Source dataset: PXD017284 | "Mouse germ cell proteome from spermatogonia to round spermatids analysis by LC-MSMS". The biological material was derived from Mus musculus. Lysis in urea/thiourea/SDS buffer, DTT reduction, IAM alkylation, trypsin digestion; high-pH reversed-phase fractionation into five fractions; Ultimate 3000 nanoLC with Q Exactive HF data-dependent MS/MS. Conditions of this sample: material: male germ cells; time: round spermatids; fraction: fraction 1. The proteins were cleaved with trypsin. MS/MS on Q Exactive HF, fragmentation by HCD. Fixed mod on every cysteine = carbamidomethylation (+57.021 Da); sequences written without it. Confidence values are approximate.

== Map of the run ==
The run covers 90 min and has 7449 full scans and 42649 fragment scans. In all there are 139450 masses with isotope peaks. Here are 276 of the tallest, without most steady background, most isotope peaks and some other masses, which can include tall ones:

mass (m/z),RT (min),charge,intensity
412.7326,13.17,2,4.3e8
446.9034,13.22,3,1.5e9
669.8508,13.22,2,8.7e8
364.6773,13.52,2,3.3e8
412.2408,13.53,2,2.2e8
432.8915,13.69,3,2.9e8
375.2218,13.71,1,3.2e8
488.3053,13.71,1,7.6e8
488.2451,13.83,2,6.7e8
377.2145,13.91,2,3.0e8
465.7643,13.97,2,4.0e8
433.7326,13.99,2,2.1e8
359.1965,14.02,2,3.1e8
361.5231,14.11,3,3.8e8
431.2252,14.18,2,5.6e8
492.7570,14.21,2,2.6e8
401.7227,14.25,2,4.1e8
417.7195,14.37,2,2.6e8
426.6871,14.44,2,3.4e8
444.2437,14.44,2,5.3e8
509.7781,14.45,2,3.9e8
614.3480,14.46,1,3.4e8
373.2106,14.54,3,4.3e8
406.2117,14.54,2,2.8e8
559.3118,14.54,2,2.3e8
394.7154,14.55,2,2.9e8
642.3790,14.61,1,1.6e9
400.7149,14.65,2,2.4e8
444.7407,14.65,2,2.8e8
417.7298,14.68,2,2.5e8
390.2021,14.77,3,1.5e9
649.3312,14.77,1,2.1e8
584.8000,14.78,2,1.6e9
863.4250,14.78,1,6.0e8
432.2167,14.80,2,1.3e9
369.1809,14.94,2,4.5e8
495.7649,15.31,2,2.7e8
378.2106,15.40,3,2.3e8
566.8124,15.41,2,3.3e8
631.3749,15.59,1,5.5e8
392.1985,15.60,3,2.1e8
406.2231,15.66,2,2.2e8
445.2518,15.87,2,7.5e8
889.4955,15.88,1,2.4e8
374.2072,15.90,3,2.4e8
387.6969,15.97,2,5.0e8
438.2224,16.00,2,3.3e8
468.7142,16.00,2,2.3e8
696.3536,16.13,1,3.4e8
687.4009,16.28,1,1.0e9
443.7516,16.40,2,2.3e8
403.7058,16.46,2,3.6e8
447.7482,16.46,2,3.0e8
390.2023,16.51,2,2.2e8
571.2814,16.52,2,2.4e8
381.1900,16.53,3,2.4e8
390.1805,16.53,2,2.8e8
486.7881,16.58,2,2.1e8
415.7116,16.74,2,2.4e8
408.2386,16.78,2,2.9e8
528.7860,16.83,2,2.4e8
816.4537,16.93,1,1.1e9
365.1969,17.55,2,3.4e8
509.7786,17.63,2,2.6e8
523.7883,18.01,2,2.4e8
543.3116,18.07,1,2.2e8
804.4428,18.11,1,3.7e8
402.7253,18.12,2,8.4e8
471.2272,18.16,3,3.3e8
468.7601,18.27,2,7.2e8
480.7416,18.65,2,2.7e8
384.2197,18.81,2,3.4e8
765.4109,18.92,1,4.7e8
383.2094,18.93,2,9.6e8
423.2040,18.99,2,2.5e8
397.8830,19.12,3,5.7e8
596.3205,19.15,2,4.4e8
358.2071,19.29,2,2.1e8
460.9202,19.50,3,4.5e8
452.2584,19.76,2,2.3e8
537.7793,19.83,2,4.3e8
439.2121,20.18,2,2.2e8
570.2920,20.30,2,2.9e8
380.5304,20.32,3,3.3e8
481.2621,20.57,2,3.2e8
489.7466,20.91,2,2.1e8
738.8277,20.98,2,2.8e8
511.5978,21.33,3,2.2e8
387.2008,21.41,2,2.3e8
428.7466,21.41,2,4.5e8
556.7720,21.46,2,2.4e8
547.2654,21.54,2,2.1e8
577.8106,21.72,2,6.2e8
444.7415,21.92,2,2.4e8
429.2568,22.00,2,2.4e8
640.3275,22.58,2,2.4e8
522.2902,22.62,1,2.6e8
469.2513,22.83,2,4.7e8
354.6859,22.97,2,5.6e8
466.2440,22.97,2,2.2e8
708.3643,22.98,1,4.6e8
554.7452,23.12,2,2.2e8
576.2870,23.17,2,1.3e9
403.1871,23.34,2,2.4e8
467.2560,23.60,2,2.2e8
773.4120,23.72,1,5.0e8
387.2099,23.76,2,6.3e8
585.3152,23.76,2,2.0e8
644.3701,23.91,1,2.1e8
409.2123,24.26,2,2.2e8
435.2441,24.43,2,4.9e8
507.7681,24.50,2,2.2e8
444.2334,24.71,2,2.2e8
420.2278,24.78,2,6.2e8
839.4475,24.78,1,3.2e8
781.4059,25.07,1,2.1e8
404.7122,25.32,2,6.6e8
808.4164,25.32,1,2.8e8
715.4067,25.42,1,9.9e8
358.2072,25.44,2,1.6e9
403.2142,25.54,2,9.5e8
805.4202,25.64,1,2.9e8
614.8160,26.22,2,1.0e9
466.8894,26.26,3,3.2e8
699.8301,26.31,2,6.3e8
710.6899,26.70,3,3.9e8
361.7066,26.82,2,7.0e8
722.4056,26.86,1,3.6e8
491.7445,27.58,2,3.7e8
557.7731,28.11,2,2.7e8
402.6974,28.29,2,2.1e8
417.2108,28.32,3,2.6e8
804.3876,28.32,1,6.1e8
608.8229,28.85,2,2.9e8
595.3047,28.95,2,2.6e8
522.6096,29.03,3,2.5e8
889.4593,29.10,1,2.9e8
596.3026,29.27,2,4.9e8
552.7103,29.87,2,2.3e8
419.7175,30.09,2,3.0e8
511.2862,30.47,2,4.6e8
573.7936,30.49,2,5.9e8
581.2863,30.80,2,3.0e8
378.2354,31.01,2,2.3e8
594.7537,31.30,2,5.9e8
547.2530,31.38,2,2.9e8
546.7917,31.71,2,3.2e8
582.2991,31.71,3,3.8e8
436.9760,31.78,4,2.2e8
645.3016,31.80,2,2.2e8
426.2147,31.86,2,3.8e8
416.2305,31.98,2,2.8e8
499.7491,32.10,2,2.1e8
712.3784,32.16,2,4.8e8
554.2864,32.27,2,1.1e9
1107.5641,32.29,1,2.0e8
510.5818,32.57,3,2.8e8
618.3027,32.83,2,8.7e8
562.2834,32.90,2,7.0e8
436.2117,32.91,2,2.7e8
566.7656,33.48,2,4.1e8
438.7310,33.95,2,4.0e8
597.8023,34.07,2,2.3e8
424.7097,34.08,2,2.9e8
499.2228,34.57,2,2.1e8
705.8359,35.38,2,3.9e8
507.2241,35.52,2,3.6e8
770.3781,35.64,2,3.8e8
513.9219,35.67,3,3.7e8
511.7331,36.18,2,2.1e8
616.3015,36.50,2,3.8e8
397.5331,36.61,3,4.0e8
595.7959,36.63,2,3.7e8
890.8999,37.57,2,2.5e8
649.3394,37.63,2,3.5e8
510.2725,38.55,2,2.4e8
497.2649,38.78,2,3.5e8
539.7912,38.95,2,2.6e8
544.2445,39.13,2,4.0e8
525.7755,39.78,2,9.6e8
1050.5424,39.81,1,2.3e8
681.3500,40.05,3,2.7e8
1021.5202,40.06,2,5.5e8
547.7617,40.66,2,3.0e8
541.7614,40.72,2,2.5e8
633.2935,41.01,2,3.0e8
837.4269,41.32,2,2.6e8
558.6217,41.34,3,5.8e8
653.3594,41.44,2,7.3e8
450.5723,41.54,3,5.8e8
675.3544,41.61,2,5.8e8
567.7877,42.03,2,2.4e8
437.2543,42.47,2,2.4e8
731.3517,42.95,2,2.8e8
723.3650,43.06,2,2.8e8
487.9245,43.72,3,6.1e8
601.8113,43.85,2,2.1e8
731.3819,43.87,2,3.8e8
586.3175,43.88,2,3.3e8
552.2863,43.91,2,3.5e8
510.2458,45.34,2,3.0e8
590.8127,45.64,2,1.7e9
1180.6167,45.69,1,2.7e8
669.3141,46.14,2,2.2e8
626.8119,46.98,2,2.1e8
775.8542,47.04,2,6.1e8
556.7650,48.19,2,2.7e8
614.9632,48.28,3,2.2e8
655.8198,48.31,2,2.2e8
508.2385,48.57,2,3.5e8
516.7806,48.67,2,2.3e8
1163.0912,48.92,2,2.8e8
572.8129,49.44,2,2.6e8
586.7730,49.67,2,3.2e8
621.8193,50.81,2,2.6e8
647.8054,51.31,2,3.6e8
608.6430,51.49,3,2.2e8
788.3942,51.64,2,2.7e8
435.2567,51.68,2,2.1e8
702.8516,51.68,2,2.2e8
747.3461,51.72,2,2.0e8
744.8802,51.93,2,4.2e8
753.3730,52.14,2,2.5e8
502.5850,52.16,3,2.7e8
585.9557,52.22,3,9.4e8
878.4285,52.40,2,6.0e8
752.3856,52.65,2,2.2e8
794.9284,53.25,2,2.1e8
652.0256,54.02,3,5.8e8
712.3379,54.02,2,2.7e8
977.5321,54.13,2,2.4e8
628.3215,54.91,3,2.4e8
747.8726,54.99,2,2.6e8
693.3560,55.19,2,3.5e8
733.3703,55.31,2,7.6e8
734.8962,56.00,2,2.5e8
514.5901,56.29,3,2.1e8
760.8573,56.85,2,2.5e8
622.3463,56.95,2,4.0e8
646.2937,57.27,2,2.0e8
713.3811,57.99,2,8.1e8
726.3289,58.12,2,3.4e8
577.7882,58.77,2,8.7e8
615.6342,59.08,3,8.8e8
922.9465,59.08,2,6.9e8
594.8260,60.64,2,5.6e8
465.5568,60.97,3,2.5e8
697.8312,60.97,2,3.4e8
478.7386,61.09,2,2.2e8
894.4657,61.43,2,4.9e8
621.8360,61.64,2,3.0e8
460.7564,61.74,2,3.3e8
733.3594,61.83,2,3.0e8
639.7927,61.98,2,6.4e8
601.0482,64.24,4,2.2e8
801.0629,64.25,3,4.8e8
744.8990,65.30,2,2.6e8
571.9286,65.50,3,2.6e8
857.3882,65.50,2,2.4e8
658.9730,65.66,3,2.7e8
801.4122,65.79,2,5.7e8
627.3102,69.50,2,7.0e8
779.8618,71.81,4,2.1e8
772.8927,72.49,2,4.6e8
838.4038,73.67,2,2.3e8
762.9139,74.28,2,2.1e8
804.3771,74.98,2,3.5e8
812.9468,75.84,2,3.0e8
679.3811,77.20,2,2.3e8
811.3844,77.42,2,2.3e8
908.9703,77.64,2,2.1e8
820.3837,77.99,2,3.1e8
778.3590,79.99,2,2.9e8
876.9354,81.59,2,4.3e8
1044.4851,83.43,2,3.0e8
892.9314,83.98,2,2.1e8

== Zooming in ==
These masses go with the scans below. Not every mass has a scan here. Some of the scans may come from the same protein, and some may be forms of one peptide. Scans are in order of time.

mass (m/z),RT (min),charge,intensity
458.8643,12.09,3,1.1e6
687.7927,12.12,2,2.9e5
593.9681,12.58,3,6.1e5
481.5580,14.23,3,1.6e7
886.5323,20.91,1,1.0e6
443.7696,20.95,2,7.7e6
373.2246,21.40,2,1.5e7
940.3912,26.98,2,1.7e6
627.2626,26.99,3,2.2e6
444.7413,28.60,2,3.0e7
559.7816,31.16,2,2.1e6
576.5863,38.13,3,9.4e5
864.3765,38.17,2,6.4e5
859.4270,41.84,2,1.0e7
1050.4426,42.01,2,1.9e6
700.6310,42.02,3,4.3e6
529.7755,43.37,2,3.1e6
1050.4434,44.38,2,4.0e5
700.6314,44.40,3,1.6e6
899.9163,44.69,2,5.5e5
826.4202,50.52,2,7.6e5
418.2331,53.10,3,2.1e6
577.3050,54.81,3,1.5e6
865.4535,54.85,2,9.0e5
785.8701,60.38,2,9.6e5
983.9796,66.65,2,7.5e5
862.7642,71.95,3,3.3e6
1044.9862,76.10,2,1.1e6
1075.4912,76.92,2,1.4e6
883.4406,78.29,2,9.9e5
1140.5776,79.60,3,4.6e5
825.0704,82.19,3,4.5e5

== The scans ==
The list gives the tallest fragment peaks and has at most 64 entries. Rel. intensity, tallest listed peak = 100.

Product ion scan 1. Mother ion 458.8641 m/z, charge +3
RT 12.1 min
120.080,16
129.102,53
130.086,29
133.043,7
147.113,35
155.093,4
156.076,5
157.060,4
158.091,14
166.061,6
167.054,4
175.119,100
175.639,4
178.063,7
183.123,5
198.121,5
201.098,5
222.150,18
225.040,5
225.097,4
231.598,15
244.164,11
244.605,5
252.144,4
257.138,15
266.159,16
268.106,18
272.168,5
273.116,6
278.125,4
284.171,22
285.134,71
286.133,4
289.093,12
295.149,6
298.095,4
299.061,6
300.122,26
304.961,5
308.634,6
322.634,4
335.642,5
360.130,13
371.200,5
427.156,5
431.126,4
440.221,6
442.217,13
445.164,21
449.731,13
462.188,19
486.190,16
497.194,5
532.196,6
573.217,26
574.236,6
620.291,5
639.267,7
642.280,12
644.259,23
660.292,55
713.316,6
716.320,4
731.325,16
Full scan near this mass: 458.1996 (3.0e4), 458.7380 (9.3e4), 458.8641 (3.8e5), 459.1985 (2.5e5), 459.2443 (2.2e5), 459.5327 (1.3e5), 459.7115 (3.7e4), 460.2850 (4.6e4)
Peak assignments:
147.11 y1 +K
284.17 y2 +H
371.20 y3 +S
660.29 y6 +SDS
731.33 y7 +A
285.13 b2 +FH
445.16 b3 +C
573.22 b4 +Q
644.26 b5 +A
322.63 b5^2
129.10 y1-18
130.09 y1-17
266.16 y2-18
440.22 y4-18
278.13 y5-18^2
642.28 y6-18
713.32 y7-18
427.16 b3-18
257.14 a2
225.10 int SH
289.09 int CQ
298.10 int HC
360.13 int CQA
497.19 int HCQA
120.08 immonium F
133.04 immonium C(cam)
First choice: FHCQAASDSSHK
Assignment confidence: 99%

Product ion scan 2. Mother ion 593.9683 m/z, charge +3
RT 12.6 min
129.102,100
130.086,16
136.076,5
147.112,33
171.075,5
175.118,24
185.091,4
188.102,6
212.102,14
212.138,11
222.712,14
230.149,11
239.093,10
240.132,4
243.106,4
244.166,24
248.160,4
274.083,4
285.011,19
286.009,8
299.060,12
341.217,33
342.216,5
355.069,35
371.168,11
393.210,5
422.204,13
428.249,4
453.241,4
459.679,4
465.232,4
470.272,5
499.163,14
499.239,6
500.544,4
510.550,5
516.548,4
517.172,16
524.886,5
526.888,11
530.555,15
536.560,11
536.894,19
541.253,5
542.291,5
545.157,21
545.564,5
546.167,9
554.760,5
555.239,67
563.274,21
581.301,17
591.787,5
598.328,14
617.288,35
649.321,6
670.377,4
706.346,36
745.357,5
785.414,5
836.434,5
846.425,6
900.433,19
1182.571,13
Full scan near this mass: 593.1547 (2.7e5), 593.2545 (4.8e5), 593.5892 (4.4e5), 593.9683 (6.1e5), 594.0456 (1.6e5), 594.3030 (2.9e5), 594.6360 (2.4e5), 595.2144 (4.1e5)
Peak assignments:
147.11 y1 +K
244.17 y2 +P
341.22 y3 +P
428.25 y4 +S
542.29 y5 +N
785.41 y7 +DK
393.21 y7^2
900.43 y8 +N(deam)
1182.57 y11 +PNA
591.79 y11^2
342.22 b3 +KVN
470.27 b4 +Q
598.33 b5 +Q
129.10 y1-18
130.09 y1-17
453.24 b4-17
581.30 b5-17
371.17 int NQQ
First choice: KVNQQPNAN(deam)DKNSPPK
Assignment confidence: 95%

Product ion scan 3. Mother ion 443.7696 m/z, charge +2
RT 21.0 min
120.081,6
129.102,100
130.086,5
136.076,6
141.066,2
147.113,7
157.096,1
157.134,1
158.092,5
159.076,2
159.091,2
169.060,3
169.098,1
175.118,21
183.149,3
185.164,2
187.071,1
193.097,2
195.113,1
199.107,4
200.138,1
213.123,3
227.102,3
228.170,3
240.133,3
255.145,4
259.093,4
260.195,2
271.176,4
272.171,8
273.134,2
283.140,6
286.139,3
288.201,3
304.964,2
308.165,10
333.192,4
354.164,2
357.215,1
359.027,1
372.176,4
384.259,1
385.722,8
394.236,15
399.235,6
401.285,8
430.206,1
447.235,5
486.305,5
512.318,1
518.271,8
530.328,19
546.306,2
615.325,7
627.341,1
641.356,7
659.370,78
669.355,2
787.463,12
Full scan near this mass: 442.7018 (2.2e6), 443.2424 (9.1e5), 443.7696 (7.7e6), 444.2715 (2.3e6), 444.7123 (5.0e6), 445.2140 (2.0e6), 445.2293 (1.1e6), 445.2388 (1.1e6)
Peak assignments:
175.12 y1 +R
288.20 y2 +L
401.29 y3 +L
530.33 y4 +E
659.37 y5 +E
787.46 y6 +K
394.24 y6^2
228.17 b2 +VK
357.22 b3 +E
158.09 y1-17
271.18 y2-17
384.26 y3-17
512.32 y4-18
641.36 y5-18
385.72 y6-17^2
259.09 int EE
354.16 int EEL-18
372.18 int EEL
First choice: VKEELLR
Assignment confidence: 99%

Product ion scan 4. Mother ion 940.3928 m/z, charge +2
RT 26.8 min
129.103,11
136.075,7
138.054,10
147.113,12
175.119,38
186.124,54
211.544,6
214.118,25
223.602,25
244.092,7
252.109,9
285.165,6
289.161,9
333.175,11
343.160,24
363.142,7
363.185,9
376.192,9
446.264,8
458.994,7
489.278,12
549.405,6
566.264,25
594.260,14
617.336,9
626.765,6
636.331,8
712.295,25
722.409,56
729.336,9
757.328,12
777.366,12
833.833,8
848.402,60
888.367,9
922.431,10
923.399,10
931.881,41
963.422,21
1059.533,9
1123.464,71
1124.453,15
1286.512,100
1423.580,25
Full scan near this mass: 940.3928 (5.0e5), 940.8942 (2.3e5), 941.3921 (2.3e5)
Peak assignments:
175.12 y1 +R
289.16 y2 +N
376.19 y3 +S
489.28 y4 +L
617.34 y5 +Q
777.37 y6 +C
848.40 y7 +A
963.42 y8 +D
1123.46 y9 +C
1286.51 y10 +Y
1423.58 y11 +H
712.30 y11^2
833.83 y13^2 +EN
214.12 b2 +NV
343.16 b3 +E
594.26 b5 +NH
757.33 b6 +Y
186.12 a2
566.26 a5
931.88 precursor-17^2
244.09 int EN
252.11 int NH
136.08 immonium Y
First choice: NVENHYCDACQLSNR
Assignment confidence: 99%

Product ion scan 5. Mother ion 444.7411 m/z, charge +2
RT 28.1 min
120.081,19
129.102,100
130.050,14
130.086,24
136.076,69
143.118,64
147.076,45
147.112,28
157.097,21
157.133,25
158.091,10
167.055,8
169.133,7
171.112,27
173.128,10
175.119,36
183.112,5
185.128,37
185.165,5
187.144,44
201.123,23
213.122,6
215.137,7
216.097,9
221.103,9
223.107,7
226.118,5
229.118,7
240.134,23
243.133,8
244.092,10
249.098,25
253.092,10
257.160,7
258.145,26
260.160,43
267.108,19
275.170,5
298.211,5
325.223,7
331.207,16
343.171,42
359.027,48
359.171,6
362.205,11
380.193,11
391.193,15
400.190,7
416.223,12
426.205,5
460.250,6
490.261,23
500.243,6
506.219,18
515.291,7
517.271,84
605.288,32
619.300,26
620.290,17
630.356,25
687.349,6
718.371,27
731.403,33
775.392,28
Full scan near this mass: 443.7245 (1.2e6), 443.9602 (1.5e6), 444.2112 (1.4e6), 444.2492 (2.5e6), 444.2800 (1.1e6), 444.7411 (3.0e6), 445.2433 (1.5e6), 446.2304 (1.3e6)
Peak assignments:
175.12 y1 +R
391.19 y3 +SE
506.22 y4 +D
619.30 y5 +I
718.37 y6 +V
775.39 y7 +G
171.11 b2 +LG
158.09 y1-17
143.12 a2
First choice: LGVIDSER
Assignment confidence: 99%
Likely also present: GVTIGEGVR (2+), giving b2 157.10, b3 258.15, y3 331.21, y4 460.25, y5 517.27, y6 630.36, y7 731.40

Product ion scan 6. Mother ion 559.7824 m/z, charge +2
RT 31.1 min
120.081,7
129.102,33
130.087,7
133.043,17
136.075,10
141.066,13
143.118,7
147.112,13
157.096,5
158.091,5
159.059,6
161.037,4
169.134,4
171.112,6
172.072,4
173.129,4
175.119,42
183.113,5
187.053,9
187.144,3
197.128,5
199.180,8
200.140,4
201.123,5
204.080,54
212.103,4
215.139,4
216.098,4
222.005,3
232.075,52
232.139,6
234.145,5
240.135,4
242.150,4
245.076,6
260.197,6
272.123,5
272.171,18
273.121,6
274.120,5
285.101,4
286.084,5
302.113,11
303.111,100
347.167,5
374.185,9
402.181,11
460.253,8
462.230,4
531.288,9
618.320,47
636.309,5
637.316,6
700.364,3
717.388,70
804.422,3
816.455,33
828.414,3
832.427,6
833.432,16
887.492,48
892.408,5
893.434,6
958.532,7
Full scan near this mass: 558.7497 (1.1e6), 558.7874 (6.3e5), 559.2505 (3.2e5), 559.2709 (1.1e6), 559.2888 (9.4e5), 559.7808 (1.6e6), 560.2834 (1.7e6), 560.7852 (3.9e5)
Peak assignments:
175.12 y1 +R
460.25 y4 +GLD
531.29 y5 +A
618.32 y6 +S
717.39 y7 +V
816.46 y8 +V
887.49 y9 +A
958.53 y10 +A
232.08 b2 +CA
303.11 b3 +A
402.18 b4 +V
158.09 y1-17
273.12 y2-17
700.36 y7-17
285.10 b3-18
133.04 a1
204.08 a2
374.19 a4
143.12 int AV-28
171.11 int AV
216.10 int SAG
242.15 int AAV
First choice: CAAVVSAGLDR
Assignment confidence: 99%

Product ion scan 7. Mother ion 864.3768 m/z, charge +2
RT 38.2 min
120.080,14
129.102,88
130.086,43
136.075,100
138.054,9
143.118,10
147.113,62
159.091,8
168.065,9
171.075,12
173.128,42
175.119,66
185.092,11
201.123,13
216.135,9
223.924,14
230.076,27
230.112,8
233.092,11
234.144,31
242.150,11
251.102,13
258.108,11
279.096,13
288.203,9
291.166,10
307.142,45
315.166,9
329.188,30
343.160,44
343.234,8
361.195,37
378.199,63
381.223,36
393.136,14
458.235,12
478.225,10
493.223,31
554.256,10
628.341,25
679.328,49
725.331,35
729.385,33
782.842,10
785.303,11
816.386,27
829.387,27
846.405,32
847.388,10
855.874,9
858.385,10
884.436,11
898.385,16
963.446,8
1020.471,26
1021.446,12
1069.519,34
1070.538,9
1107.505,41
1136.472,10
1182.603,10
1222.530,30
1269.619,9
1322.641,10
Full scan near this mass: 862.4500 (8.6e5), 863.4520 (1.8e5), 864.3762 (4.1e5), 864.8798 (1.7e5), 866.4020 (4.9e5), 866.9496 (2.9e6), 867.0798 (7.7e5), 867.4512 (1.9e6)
Peak assignments:
147.11 y1 +K
234.14 y2 +S
291.17 y3 +G
378.20 y4 +S
493.22 y5 +D
679.33 y7 +SV
816.39 y8 +H
963.45 y9 +F
1020.47 y10 +G
1107.51 y11 +S
554.26 y11^2
1222.53 y12 +D
725.33 y15^2 +GGL
782.84 y16^2 +D
279.10 b2 +YD
393.14 b4 +GG
1136.47 b11
129.10 y1-18
130.09 y1-17
216.14 y2-18
251.10 a2
855.87 precursor-17^2
230.08 int DGG
343.16 int DGGL
120.08 immonium F
136.08 immonium Y
First choice: YDGGLDSGFHSVDSGSK
Assignment confidence: 99%

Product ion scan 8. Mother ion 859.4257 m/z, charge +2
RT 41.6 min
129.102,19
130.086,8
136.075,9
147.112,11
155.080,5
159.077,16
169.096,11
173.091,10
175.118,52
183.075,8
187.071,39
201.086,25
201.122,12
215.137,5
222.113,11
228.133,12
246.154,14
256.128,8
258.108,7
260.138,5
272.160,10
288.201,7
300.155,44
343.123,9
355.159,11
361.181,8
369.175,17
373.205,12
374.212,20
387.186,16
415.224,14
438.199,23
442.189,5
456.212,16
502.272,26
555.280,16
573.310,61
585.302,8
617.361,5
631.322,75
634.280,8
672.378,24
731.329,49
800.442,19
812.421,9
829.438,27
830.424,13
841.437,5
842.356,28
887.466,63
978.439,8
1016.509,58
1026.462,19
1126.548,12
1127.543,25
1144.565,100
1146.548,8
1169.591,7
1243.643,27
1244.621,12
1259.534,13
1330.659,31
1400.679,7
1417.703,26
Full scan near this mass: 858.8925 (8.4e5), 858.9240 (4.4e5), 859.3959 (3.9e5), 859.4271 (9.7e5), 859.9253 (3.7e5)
Peak assignments: no assignments
First choice: unidentified

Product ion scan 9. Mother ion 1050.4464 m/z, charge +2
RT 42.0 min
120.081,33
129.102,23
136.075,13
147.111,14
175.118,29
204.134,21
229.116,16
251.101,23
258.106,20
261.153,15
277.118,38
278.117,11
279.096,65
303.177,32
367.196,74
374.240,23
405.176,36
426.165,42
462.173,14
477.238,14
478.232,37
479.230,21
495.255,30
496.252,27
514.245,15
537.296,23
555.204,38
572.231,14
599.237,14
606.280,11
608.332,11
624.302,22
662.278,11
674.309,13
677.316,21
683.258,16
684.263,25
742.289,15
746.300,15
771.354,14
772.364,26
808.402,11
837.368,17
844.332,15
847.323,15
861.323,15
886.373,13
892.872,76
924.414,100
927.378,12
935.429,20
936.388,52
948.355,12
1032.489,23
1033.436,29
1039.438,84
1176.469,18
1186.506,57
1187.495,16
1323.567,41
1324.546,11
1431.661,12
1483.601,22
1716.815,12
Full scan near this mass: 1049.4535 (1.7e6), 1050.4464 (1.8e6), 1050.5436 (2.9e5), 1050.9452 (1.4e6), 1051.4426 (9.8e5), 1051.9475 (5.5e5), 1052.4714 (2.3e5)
Peak assignments:
175.12 y1 +R
303.18 y2 +Q
674.31 y5 +NQE
837.37 y6 +Y
924.41 y7 +S
1039.44 y8 +N(deam)
1186.51 y9 +F
1323.57 y10 +H
662.28 y10^2
1483.60 y11 +C
892.87 y14^2 +PGF
936.39 y15^2 +S
229.12 b2 +VE
1176.47 b10
927.38 y15-18^2
599.24 int PGFCH
746.30 int PGFCHF
120.08 immonium F
136.08 immonium Y
First choice: VESPGFCHFN(deam)SYNQEQR
Assignment confidence: 99%

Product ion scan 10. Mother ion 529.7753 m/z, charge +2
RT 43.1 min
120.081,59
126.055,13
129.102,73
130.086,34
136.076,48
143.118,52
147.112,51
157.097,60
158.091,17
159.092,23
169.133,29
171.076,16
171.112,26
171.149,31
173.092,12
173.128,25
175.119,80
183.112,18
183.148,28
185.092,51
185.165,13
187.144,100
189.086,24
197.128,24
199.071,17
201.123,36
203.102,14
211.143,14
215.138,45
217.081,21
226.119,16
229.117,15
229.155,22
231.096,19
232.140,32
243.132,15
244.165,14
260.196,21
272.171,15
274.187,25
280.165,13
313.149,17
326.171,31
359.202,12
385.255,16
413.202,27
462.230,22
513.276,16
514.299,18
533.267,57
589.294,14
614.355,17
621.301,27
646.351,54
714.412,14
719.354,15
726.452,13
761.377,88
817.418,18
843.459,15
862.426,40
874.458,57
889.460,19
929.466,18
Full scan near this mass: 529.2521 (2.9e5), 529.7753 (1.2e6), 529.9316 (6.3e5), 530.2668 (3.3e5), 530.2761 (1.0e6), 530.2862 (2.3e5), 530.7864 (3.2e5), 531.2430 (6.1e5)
Peak assignments:
175.12 y1 +R
232.14 y2 +G
462.23 y4 +TE
533.27 y5 +A
646.35 y6 +L
761.38 y7 +D
874.46 y8 +L
185.09 b2 +SP
413.20 b4 +LD
158.09 y1-17
280.17 b3-18
157.10 a2
326.17 int PLD
First choice: SPLDLATEGR
Assignment confidence: 99%

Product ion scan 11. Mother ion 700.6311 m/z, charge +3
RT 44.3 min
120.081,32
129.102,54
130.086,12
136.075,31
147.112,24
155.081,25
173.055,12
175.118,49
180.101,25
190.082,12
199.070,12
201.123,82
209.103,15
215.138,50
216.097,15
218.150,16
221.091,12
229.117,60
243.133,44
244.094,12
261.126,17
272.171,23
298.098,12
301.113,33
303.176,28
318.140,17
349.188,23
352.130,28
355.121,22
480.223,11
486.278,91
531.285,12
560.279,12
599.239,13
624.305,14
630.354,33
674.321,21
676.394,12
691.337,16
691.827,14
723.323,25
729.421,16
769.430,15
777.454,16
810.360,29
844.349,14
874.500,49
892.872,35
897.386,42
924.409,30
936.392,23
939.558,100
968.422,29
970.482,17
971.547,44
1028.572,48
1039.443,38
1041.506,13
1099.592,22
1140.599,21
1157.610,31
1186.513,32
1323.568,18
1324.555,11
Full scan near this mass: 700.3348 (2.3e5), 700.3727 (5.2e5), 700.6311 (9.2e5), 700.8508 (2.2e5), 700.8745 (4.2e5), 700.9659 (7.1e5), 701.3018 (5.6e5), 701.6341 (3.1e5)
Same neutral mass as scan 9, in a different charge state, but 2 min later. The peaks in common include scan 9's y2, y5, y7, y8, y9, y10, y14^2 and y15^2.
Peak assignments:
175.12 y1 +R
303.18 y2 +Q
560.28 y4 +QE
674.32 y5 +N
924.41 y7 +SY
1039.44 y8 +N(deam)
1186.51 y9 +F
1323.57 y10 +H
844.35 y13^2 +GFC
892.87 y14^2 +P
936.39 y15^2 +S
229.12 b2 +VE
201.12 a2
599.24 int PGFCH
120.08 immonium F
136.08 immonium Y
First choice: VESPGFCHFN(deam)SYNQEQR
Assignment confidence: 99%

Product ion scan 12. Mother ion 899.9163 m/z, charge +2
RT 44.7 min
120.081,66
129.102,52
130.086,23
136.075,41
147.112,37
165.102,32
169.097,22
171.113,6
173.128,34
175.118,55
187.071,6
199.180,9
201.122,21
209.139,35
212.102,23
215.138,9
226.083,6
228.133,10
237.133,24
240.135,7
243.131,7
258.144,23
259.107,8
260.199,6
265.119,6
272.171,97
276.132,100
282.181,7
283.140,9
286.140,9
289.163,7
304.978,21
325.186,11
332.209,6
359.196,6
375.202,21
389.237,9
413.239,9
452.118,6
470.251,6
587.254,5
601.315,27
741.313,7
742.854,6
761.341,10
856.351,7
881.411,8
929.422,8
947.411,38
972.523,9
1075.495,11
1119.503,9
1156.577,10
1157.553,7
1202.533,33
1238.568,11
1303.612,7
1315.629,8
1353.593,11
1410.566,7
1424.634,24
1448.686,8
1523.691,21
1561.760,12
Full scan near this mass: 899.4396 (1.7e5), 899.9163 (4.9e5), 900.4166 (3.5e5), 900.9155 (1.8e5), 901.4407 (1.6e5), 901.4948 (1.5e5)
Peak assignments:
147.11 y1 +K
389.24 y3 +IE
601.32 y5 +PD
761.34 y6 +C
947.41 y8 +GE
1075.50 y9 +K
1238.57 y10 +Y
1353.59 y11 +D
1424.63 y12 +A
276.13 b2 +FQ
375.20 b3 +V
1523.69 b13
129.10 y1-18
130.09 y1-17
258.14 y2-18
259.11 b2-17
171.11 int VA
187.07 int AD
215.14 int IE-28
228.13 int QV
243.13 int IE
286.14 int VAD
120.08 immonium F
136.08 immonium Y
First choice: FQVADYKGECPDIEK
Assignment confidence: 99%

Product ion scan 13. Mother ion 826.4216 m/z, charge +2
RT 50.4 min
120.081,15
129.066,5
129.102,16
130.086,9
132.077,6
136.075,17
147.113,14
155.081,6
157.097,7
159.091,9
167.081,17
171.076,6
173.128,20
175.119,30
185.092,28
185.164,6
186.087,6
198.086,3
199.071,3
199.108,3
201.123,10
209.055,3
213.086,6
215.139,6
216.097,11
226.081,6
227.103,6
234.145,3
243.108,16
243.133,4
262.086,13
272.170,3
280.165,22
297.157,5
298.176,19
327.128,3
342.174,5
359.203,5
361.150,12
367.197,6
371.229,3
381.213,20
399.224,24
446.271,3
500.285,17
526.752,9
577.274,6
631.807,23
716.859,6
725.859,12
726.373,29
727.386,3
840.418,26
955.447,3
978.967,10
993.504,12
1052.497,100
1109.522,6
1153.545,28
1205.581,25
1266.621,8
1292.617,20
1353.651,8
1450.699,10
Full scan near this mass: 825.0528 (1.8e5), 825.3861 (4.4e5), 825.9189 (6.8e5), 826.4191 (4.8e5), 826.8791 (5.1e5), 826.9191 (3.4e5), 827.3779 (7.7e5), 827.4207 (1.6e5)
Peak assignments:
175.12 y1 +R
500.29 y4 +PVE
726.37 y6 +PE
840.42 y7 +N
955.45 y8 +D
1052.50 y9 +P
526.75 y9^2
1153.55 y10 +T
577.27 y10^2
1266.62 y11 +L
1353.65 y12 +S
1450.70 y13 +P
725.86 y13^2
201.12 b2 +SL
298.18 b3 +P
716.86 y13-18^2
280.17 b3-18
367.20 b4-18
173.13 a2
157.10 int PS-28
167.08 int PS-18
185.09 int PS
199.11 int TP
213.09 int PD
215.14 int LT
227.10 int PE
327.13 int PDN
399.22 int PSLT
First choice: SLPSLTPDNPEPVER as its M+1 isotope
Assignment confidence: 99%

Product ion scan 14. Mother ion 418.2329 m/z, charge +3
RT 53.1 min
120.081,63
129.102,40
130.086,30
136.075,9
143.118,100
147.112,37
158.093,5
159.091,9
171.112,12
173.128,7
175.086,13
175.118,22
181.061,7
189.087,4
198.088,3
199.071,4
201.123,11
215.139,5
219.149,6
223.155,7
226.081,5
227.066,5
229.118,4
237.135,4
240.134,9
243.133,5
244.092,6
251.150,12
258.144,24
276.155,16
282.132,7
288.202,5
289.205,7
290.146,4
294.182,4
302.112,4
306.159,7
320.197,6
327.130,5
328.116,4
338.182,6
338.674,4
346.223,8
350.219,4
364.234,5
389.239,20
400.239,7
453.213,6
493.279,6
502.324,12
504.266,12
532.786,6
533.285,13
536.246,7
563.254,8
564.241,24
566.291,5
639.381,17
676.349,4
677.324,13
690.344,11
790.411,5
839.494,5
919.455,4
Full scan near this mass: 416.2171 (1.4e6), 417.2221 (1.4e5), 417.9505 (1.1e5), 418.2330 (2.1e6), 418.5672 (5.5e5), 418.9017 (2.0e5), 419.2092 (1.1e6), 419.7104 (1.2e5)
Peak assignments:
147.11 y1 +K
276.16 y2 +E
389.24 y3 +L
502.32 y4 +L
639.38 y5 +H
320.20 y5^2
839.49 y7 +TV
171.11 b2 +GL
129.10 y1-18
130.09 y1-17
258.14 y2-18
532.79 y9-18^2
533.29 y9-17^2
143.12 a2
338.18 int TVH
350.22 int VHL
364.23 int HLL
493.28 int HLLE
First choice: GLQDTVHLLEK
Assignment confidence: 99%

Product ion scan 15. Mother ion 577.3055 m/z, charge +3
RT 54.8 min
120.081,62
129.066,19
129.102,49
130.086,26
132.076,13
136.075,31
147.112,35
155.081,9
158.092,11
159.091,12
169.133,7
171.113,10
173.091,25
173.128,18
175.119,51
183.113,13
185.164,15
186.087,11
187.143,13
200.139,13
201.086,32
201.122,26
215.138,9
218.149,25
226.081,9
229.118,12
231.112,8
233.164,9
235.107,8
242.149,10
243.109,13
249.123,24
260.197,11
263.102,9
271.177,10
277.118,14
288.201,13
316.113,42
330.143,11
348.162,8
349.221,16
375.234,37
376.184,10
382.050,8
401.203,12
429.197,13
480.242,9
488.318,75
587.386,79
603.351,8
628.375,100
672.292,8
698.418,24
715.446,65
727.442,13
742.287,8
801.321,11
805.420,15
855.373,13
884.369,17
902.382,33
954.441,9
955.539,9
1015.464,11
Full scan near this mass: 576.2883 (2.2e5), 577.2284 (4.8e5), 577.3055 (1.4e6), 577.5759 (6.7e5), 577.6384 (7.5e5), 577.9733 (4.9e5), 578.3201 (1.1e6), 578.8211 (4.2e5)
Peak assignments:
175.12 y1 +R
288.20 y2 +L
375.23 y3 +S
488.32 y4 +L
587.39 y5 +V
715.45 y6 +Q
129.07 b2 +GA
186.09 b3 +G
672.29 b7
902.38 b9 +ET
1015.46 b10 +L
271.18 y2-17
698.42 y6-17
349.22 y6-18^2
884.37 b9-18
158.09 a3
First choice: GAGQDKDETLQVLSLR
Assignment confidence: 99%

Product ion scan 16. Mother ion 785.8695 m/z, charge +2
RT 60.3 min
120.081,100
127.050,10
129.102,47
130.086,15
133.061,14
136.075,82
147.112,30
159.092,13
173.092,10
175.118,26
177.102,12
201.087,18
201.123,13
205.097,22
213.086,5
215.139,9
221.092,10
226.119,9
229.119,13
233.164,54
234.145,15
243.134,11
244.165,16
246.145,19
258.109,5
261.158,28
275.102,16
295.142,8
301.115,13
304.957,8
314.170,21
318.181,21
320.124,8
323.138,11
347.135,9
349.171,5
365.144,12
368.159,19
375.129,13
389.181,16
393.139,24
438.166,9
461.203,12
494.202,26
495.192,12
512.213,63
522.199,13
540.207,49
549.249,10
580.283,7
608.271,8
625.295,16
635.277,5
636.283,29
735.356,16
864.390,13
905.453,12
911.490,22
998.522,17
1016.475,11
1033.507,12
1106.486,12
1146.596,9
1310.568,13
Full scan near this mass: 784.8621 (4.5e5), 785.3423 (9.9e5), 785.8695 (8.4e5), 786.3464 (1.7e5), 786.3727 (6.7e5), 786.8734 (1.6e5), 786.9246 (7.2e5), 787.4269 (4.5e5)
Peak assignments:
147.11 y1 +K
234.15 y2 +S
349.17 y3 +D
549.25 y5 +AE
636.28 y6 +S
735.36 y7 +V
864.39 y8 +E
1106.49 y10 +NQ
1310.57 y12 +GF
261.16 b2 +LF
318.18 b3 +G
129.10 y1-18
130.09 y1-17
233.16 a2
120.08 immonium F
First choice: LFGFNQEVSAEDSK
Assignment confidence: 99%

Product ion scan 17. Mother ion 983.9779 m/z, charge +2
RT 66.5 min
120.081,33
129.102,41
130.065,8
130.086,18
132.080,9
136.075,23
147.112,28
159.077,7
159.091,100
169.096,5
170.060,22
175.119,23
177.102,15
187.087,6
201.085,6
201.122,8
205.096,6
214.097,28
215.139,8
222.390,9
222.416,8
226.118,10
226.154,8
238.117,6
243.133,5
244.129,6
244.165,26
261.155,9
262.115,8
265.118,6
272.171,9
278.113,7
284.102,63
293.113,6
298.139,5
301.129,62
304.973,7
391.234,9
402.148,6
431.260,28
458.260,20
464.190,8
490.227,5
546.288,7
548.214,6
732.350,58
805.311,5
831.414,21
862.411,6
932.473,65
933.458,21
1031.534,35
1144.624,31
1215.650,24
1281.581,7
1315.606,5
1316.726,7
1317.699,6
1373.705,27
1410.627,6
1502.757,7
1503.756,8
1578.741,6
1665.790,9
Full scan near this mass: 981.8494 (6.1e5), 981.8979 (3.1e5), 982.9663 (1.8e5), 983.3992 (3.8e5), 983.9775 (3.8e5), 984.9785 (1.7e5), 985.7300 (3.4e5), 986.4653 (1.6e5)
Peak assignments:
147.11 y1 +K
431.26 y4 +GQV
546.29 y5 +D
732.35 y7 +GE
831.41 y8 +V
932.47 y9 +T
1031.53 y10 +V
1144.62 y11 +L
1215.65 y12 +A
1316.73 y13 +T
1373.71 y14 +G
1502.76 y15 +E
301.13 b2 +WN
464.19 b3 +Y
129.10 y1-18
130.09 y1-17
284.10 b2-17
805.31 b7-17
159.08 int GT
201.12 int VT
265.12 int YE-28
278.11 int NY
293.11 int YE
136.08 immonium Y
159.09 immonium W
1503.76 y15 13C
First choice: WNYEGTALVTVGEDGQVK as its M+1 isotope
Assignment confidence: 99%

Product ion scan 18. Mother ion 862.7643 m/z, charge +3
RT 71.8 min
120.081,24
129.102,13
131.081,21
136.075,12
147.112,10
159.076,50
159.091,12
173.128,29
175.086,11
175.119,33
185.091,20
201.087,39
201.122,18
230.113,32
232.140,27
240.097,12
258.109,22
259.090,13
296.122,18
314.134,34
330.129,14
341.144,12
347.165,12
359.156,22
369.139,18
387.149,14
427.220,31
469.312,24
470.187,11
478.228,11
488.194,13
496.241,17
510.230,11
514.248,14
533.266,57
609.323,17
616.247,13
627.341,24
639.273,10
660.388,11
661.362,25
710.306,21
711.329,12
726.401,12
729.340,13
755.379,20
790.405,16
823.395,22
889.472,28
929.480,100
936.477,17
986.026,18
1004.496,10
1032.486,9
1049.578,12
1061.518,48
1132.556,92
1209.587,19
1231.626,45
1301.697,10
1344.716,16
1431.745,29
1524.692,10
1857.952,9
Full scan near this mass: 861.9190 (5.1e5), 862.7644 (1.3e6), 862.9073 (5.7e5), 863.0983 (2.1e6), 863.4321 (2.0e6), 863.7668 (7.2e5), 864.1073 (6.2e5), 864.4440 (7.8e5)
Peak assignments:
175.12 y1 +R
533.27 y5
661.36 y6 +K
790.41 y7 +E
889.47 y8 +V
1004.50 y9 +D
1061.52 y10 +G
1132.56 y11 +A
1231.63 y12 +V
1344.72 y13 +L
1431.75 y14 +S
1857.95 y18
929.48 y18^2
986.03 y19^2 +L
159.08 b2 +SA
230.11 b3 +A
359.16 b4 +E
488.19 b5 +E
729.34 b7 +QL
341.14 b4-18
470.19 b5-18
711.33 b7-18
131.08 a2
173.13 int LS-28
185.09 int PS
201.09 int AE
201.12 int LS
240.10 int EQ-18
258.11 int EQ
259.09 int EE
296.12 int PSE-18
314.13 int PSE
330.13 int AEE
369.14 int EEQ-18
387.15 int EEQ
427.22 int LPSE
514.25 int PSELS
First choice: SAAEEQLPSELSLVAGDVEKPSSSR
Assignment confidence: 99%

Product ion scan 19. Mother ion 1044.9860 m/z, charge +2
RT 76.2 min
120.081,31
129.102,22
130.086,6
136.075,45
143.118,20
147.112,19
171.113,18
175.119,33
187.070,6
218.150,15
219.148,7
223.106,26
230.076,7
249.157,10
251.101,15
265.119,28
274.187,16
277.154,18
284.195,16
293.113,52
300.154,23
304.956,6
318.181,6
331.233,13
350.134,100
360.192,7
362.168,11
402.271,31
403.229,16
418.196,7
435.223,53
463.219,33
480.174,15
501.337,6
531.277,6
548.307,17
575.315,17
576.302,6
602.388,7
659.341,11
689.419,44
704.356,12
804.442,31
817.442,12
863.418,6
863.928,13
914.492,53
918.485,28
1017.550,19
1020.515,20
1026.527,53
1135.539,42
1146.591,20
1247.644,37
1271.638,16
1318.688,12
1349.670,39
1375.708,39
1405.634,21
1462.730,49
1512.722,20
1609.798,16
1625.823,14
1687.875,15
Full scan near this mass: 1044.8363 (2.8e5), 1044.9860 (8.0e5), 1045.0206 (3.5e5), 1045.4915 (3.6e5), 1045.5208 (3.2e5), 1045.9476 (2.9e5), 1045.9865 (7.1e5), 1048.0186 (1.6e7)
Peak assignments:
175.12 y1 +R
575.32 y5
704.36 y6 +E
817.44 y7 +L
918.49 y8 +T
1017.55 y9 +V
1146.59 y10 +E
1247.64 y11 +T
1318.69 y12 +A
1375.71 y13 +G
1462.73 y14 +S
1609.80 y15 +F
251.10 b2 +SY
480.17 b4 +ND
223.11 a2
350.13 int DFS
120.08 immonium F
136.08 immonium Y
First choice: SYNDFSGATEVTLEAELSR
Assignment confidence: 99%

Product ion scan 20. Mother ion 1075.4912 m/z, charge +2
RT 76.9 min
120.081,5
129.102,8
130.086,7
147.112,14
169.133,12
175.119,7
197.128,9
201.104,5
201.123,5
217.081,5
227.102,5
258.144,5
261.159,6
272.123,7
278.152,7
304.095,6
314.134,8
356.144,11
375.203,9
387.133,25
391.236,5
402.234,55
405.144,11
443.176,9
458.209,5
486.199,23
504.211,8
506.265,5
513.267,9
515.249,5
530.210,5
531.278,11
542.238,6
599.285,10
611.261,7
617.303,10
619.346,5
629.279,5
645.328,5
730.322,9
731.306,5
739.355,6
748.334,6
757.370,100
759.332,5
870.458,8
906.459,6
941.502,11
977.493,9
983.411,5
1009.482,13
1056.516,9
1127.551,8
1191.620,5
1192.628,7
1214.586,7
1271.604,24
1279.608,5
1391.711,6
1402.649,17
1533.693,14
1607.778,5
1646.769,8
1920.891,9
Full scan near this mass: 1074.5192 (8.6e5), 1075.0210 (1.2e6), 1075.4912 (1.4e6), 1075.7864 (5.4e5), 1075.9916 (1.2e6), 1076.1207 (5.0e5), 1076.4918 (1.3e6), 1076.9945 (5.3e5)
Peak assignments:
147.11 y1 +K
402.23 y4 +PSA
531.28 y5 +E
757.37 y7 +PE
870.46 y8 +L
941.50 y9 +A
1056.52 y10 +D
1127.55 y11 +A
1214.59 y12 +S
1271.60 y13 +G
1402.65 y14 +M
1533.69 y15 +M
1646.77 y16 +L
304.10 b3 +N(deam)GM
405.14 b4 +T
504.21 b5 +V
617.30 b6 +L
748.33 b7 +M
129.10 y1-18
130.09 y1-17
201.12 y2-17
513.27 y5-18
739.36 y7-18
387.13 b4-18
486.20 b5-18
599.29 b6-18
730.32 b7-18
731.31 b7-17
227.10 int PE
314.13 int EPS
356.14 int PEE
443.18 int EEPS
611.26 int PEEPSA
First choice: N(deam)GMTVLMMGSADALPEEPSAK
Assignment confidence: 98%

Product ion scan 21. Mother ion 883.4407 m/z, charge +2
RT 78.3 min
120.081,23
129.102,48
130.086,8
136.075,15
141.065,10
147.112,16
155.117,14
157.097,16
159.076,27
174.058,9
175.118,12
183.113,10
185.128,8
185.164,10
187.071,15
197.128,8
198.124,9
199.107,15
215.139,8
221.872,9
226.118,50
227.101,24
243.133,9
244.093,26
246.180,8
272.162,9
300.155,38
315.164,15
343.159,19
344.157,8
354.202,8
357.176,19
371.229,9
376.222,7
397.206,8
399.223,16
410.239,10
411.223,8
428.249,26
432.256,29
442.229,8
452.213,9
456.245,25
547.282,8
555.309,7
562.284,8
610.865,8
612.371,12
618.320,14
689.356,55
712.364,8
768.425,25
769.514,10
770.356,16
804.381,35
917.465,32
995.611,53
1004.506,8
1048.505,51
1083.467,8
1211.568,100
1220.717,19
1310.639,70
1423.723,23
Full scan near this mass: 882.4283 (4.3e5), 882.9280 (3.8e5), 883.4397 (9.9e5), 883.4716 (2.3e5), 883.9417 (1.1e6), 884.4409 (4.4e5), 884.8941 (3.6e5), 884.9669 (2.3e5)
Peak assignments:
147.11 y1 +K
432.26 y3 +RE
547.28 y4 +D
618.32 y5 +A
689.36 y6 +A
804.38 y7 +D
917.47 y8 +I
1048.51 y9 +M
1211.57 y10 +Y
1310.64 y11 +V
1423.72 y12 +I
712.36 y12^2
157.10 b2 +GV
343.16 b4 +N(deam)A
456.25 b5 +I
555.31 b6 +V
130.09 y1-17
129.10 a2
315.16 a4
428.25 a5
159.08 int N(deam)A-28
185.13 int AI
187.07 int N(deam)A
300.16 int N(deam)AI
376.22 int IVY
399.22 int VN(deam)AI
136.08 immonium Y
First choice: GVN(deam)AIVYMIDAADREK
Assignment confidence: 95%

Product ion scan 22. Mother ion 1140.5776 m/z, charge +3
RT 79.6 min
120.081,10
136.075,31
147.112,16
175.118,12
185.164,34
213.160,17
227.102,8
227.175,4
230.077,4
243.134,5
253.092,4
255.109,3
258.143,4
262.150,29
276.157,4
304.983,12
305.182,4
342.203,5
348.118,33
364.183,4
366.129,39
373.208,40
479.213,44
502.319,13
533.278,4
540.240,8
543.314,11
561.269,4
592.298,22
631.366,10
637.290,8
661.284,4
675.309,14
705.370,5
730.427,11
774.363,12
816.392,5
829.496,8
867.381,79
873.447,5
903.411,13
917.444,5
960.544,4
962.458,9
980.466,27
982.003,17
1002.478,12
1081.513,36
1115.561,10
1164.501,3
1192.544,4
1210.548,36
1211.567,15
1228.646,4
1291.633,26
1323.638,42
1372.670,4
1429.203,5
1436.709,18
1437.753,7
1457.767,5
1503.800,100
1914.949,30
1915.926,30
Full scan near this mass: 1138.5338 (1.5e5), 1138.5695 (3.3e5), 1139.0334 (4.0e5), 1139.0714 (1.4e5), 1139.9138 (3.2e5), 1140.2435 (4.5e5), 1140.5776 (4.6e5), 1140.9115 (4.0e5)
Peak assignments: no assignments
First choice: unassigned

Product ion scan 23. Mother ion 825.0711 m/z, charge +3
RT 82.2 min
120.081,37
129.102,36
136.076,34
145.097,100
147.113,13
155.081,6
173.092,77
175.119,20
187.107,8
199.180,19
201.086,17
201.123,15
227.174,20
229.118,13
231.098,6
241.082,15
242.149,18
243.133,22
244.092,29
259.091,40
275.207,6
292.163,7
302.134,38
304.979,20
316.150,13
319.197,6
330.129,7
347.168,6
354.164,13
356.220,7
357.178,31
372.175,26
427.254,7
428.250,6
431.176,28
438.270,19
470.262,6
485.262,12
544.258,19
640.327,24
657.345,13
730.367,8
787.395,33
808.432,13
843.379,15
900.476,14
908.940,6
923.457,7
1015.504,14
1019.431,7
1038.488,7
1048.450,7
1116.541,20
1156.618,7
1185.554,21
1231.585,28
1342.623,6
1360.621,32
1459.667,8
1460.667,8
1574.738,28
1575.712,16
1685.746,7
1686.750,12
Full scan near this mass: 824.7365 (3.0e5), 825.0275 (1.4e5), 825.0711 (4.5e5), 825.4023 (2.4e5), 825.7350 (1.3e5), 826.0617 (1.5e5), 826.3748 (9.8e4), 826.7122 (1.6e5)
Peak assignments:
147.11 y1 +K
275.21 y2 +K
438.27 y3 +Y
640.33 y5 +SD
787.40 y6 +F
900.48 y7 +I
1015.50 y8 +D
1116.54 y9 +T
1231.59 y10 +D
1360.62 y11 +E
1574.74 y13 +DV
173.09 b2 +TA
302.13 b3 +E
431.18 b4 +E
544.26 b5 +L
657.35 b6 +I
129.10 y1-18
1342.62 y11-18
1685.75 y14-17
843.38 y14-17^2
155.08 b2-18
145.10 a2
199.18 int LI-28
201.09 int AE
201.12 int VE-28
227.17 int LI
229.12 int VE
231.10 int EE-28
241.08 int EE-18
242.15 int LQ
243.13 int EL
244.09 int QD
259.09 int EE
292.16 int YK
330.13 int AEE
354.16 int EEL-18
356.22 int ELI
357.18 int LQD
372.18 int EEL
470.26 int ILQD
485.26 int EELI
120.08 immonium F
136.08 immonium Y
1686.75 y14-17 13C
First choice: TAEELILQDVEDTDIFSDYKK as its M+1 isotope
Assignment confidence: 99%

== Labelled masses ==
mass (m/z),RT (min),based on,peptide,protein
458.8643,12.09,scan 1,FHCQAASDSSHK,Mael
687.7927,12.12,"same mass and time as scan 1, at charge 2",FHCQAASDSSHK,Mael
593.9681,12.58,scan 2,KVNQQPNAN(deam)DKNSPPK,Usp14
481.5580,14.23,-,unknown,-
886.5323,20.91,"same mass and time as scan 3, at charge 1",VKEELLR,Ngly1
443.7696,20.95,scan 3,VKEELLR,Ngly1
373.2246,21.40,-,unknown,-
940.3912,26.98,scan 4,NVENHYCDACQLSNR,Ngly1
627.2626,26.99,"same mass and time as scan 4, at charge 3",NVENHYCDACQLSNR,Ngly1
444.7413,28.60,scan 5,LGVIDSER,Kdm5b
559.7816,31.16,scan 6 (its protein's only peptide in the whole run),CAAVVSAGLDR,Adad2 (rests on one peptide)
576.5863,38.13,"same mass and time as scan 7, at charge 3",YDGGLDSGFHSVDSGSK,Lrch4
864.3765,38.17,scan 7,YDGGLDSGFHSVDSGSK,Lrch4
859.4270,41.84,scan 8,unknown,-
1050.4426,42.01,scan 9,VESPGFCHFN(deam)SYNQEQR,Mael
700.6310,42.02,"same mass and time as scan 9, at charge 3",VESPGFCHFN(deam)SYNQEQR,Mael
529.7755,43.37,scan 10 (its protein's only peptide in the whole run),SPLDLATEGR,Mib2 (rests on one peptide)
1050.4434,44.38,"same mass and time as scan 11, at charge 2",VESPGFCHFN(deam)SYNQEQR,Mael
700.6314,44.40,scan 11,VESPGFCHFN(deam)SYNQEQR,Mael
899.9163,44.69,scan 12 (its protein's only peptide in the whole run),FQVADYKGECPDIEK,Hyal5 (rests on one peptide)
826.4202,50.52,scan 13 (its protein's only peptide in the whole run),SLPSLTPDNPEPVER as its M+1 isotope,Lrriq1 (rests on one peptide)
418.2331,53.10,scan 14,GLQDTVHLLEK,Mroh2a
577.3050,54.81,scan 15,GAGQDKDETLQVLSLR,Mroh2a
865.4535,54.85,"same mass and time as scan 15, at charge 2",GAGQDKDETLQVLSLR,Mroh2a
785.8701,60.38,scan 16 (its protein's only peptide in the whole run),LFGFNQEVSAEDSK,Lrriq1 (rests on one peptide)
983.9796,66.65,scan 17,WNYEGTALVTVGEDGQVK as its M+1 isotope,Ift80
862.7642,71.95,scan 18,SAAEEQLPSELSLVAGDVEKPSSSR,Lrch4
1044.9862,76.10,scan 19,SYNDFSGATEVTLEAELSR,Ngly1
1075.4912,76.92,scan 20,N(deam)GMTVLMMGSADALPEEPSAK,Usp14
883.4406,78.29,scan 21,GVN(deam)AIVYMIDAADREK,Arl8b
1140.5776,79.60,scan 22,unknown,-
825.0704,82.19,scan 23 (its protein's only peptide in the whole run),TAEELILQDVEDTDIFSDYKK as its M+1 isotope,Lrriq1 (rests on one peptide)

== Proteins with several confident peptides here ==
- Scans 1, 9 and 11: 2 peptides of Protein maelstrom homolog (Mael, Q8BVN9). These scans cover residues 169-180 and 351-367 of its 434 residues.
- Scans 2 and 20: 2 peptides of Ubiquitin carboxyl-terminal hydrolase 14 (Usp14, Q9JMA1). These scans cover residues 65-85 and 381-396 of its 493 residues.
- Scans 3, 4 and 19: 3 peptides of Peptide-N(4)-(N-acetyl-beta-glucosaminyl)asparagine amidase (Ngly1, Q9JI78). These scans cover residues 274-288, 402-408 and 599-617 of its 651 residues.
- Scans 7 and 18: 2 peptides of Leucine-rich repeat and calponin homology domain-containing protein 4 (Lrch4, Q921G6). These scans cover residues 294-310 and 369-393 of its 680 residues.
- Scans 13, 16 and 23: 3 peptides of Leucine-rich repeat- and IQ domain-containing protein 1 (Lrriq1, Q0P5X1). These scans cover residues 69-89, 568-581 and 623-637 of its 1673 residues.
- Scans 14 and 15: 2 peptides of Maestro heat-like repeat-containing protein family member 2A (Mroh2a, D3Z750). These scans cover residues 944-954 and 1399-1414 of its 1679 residues.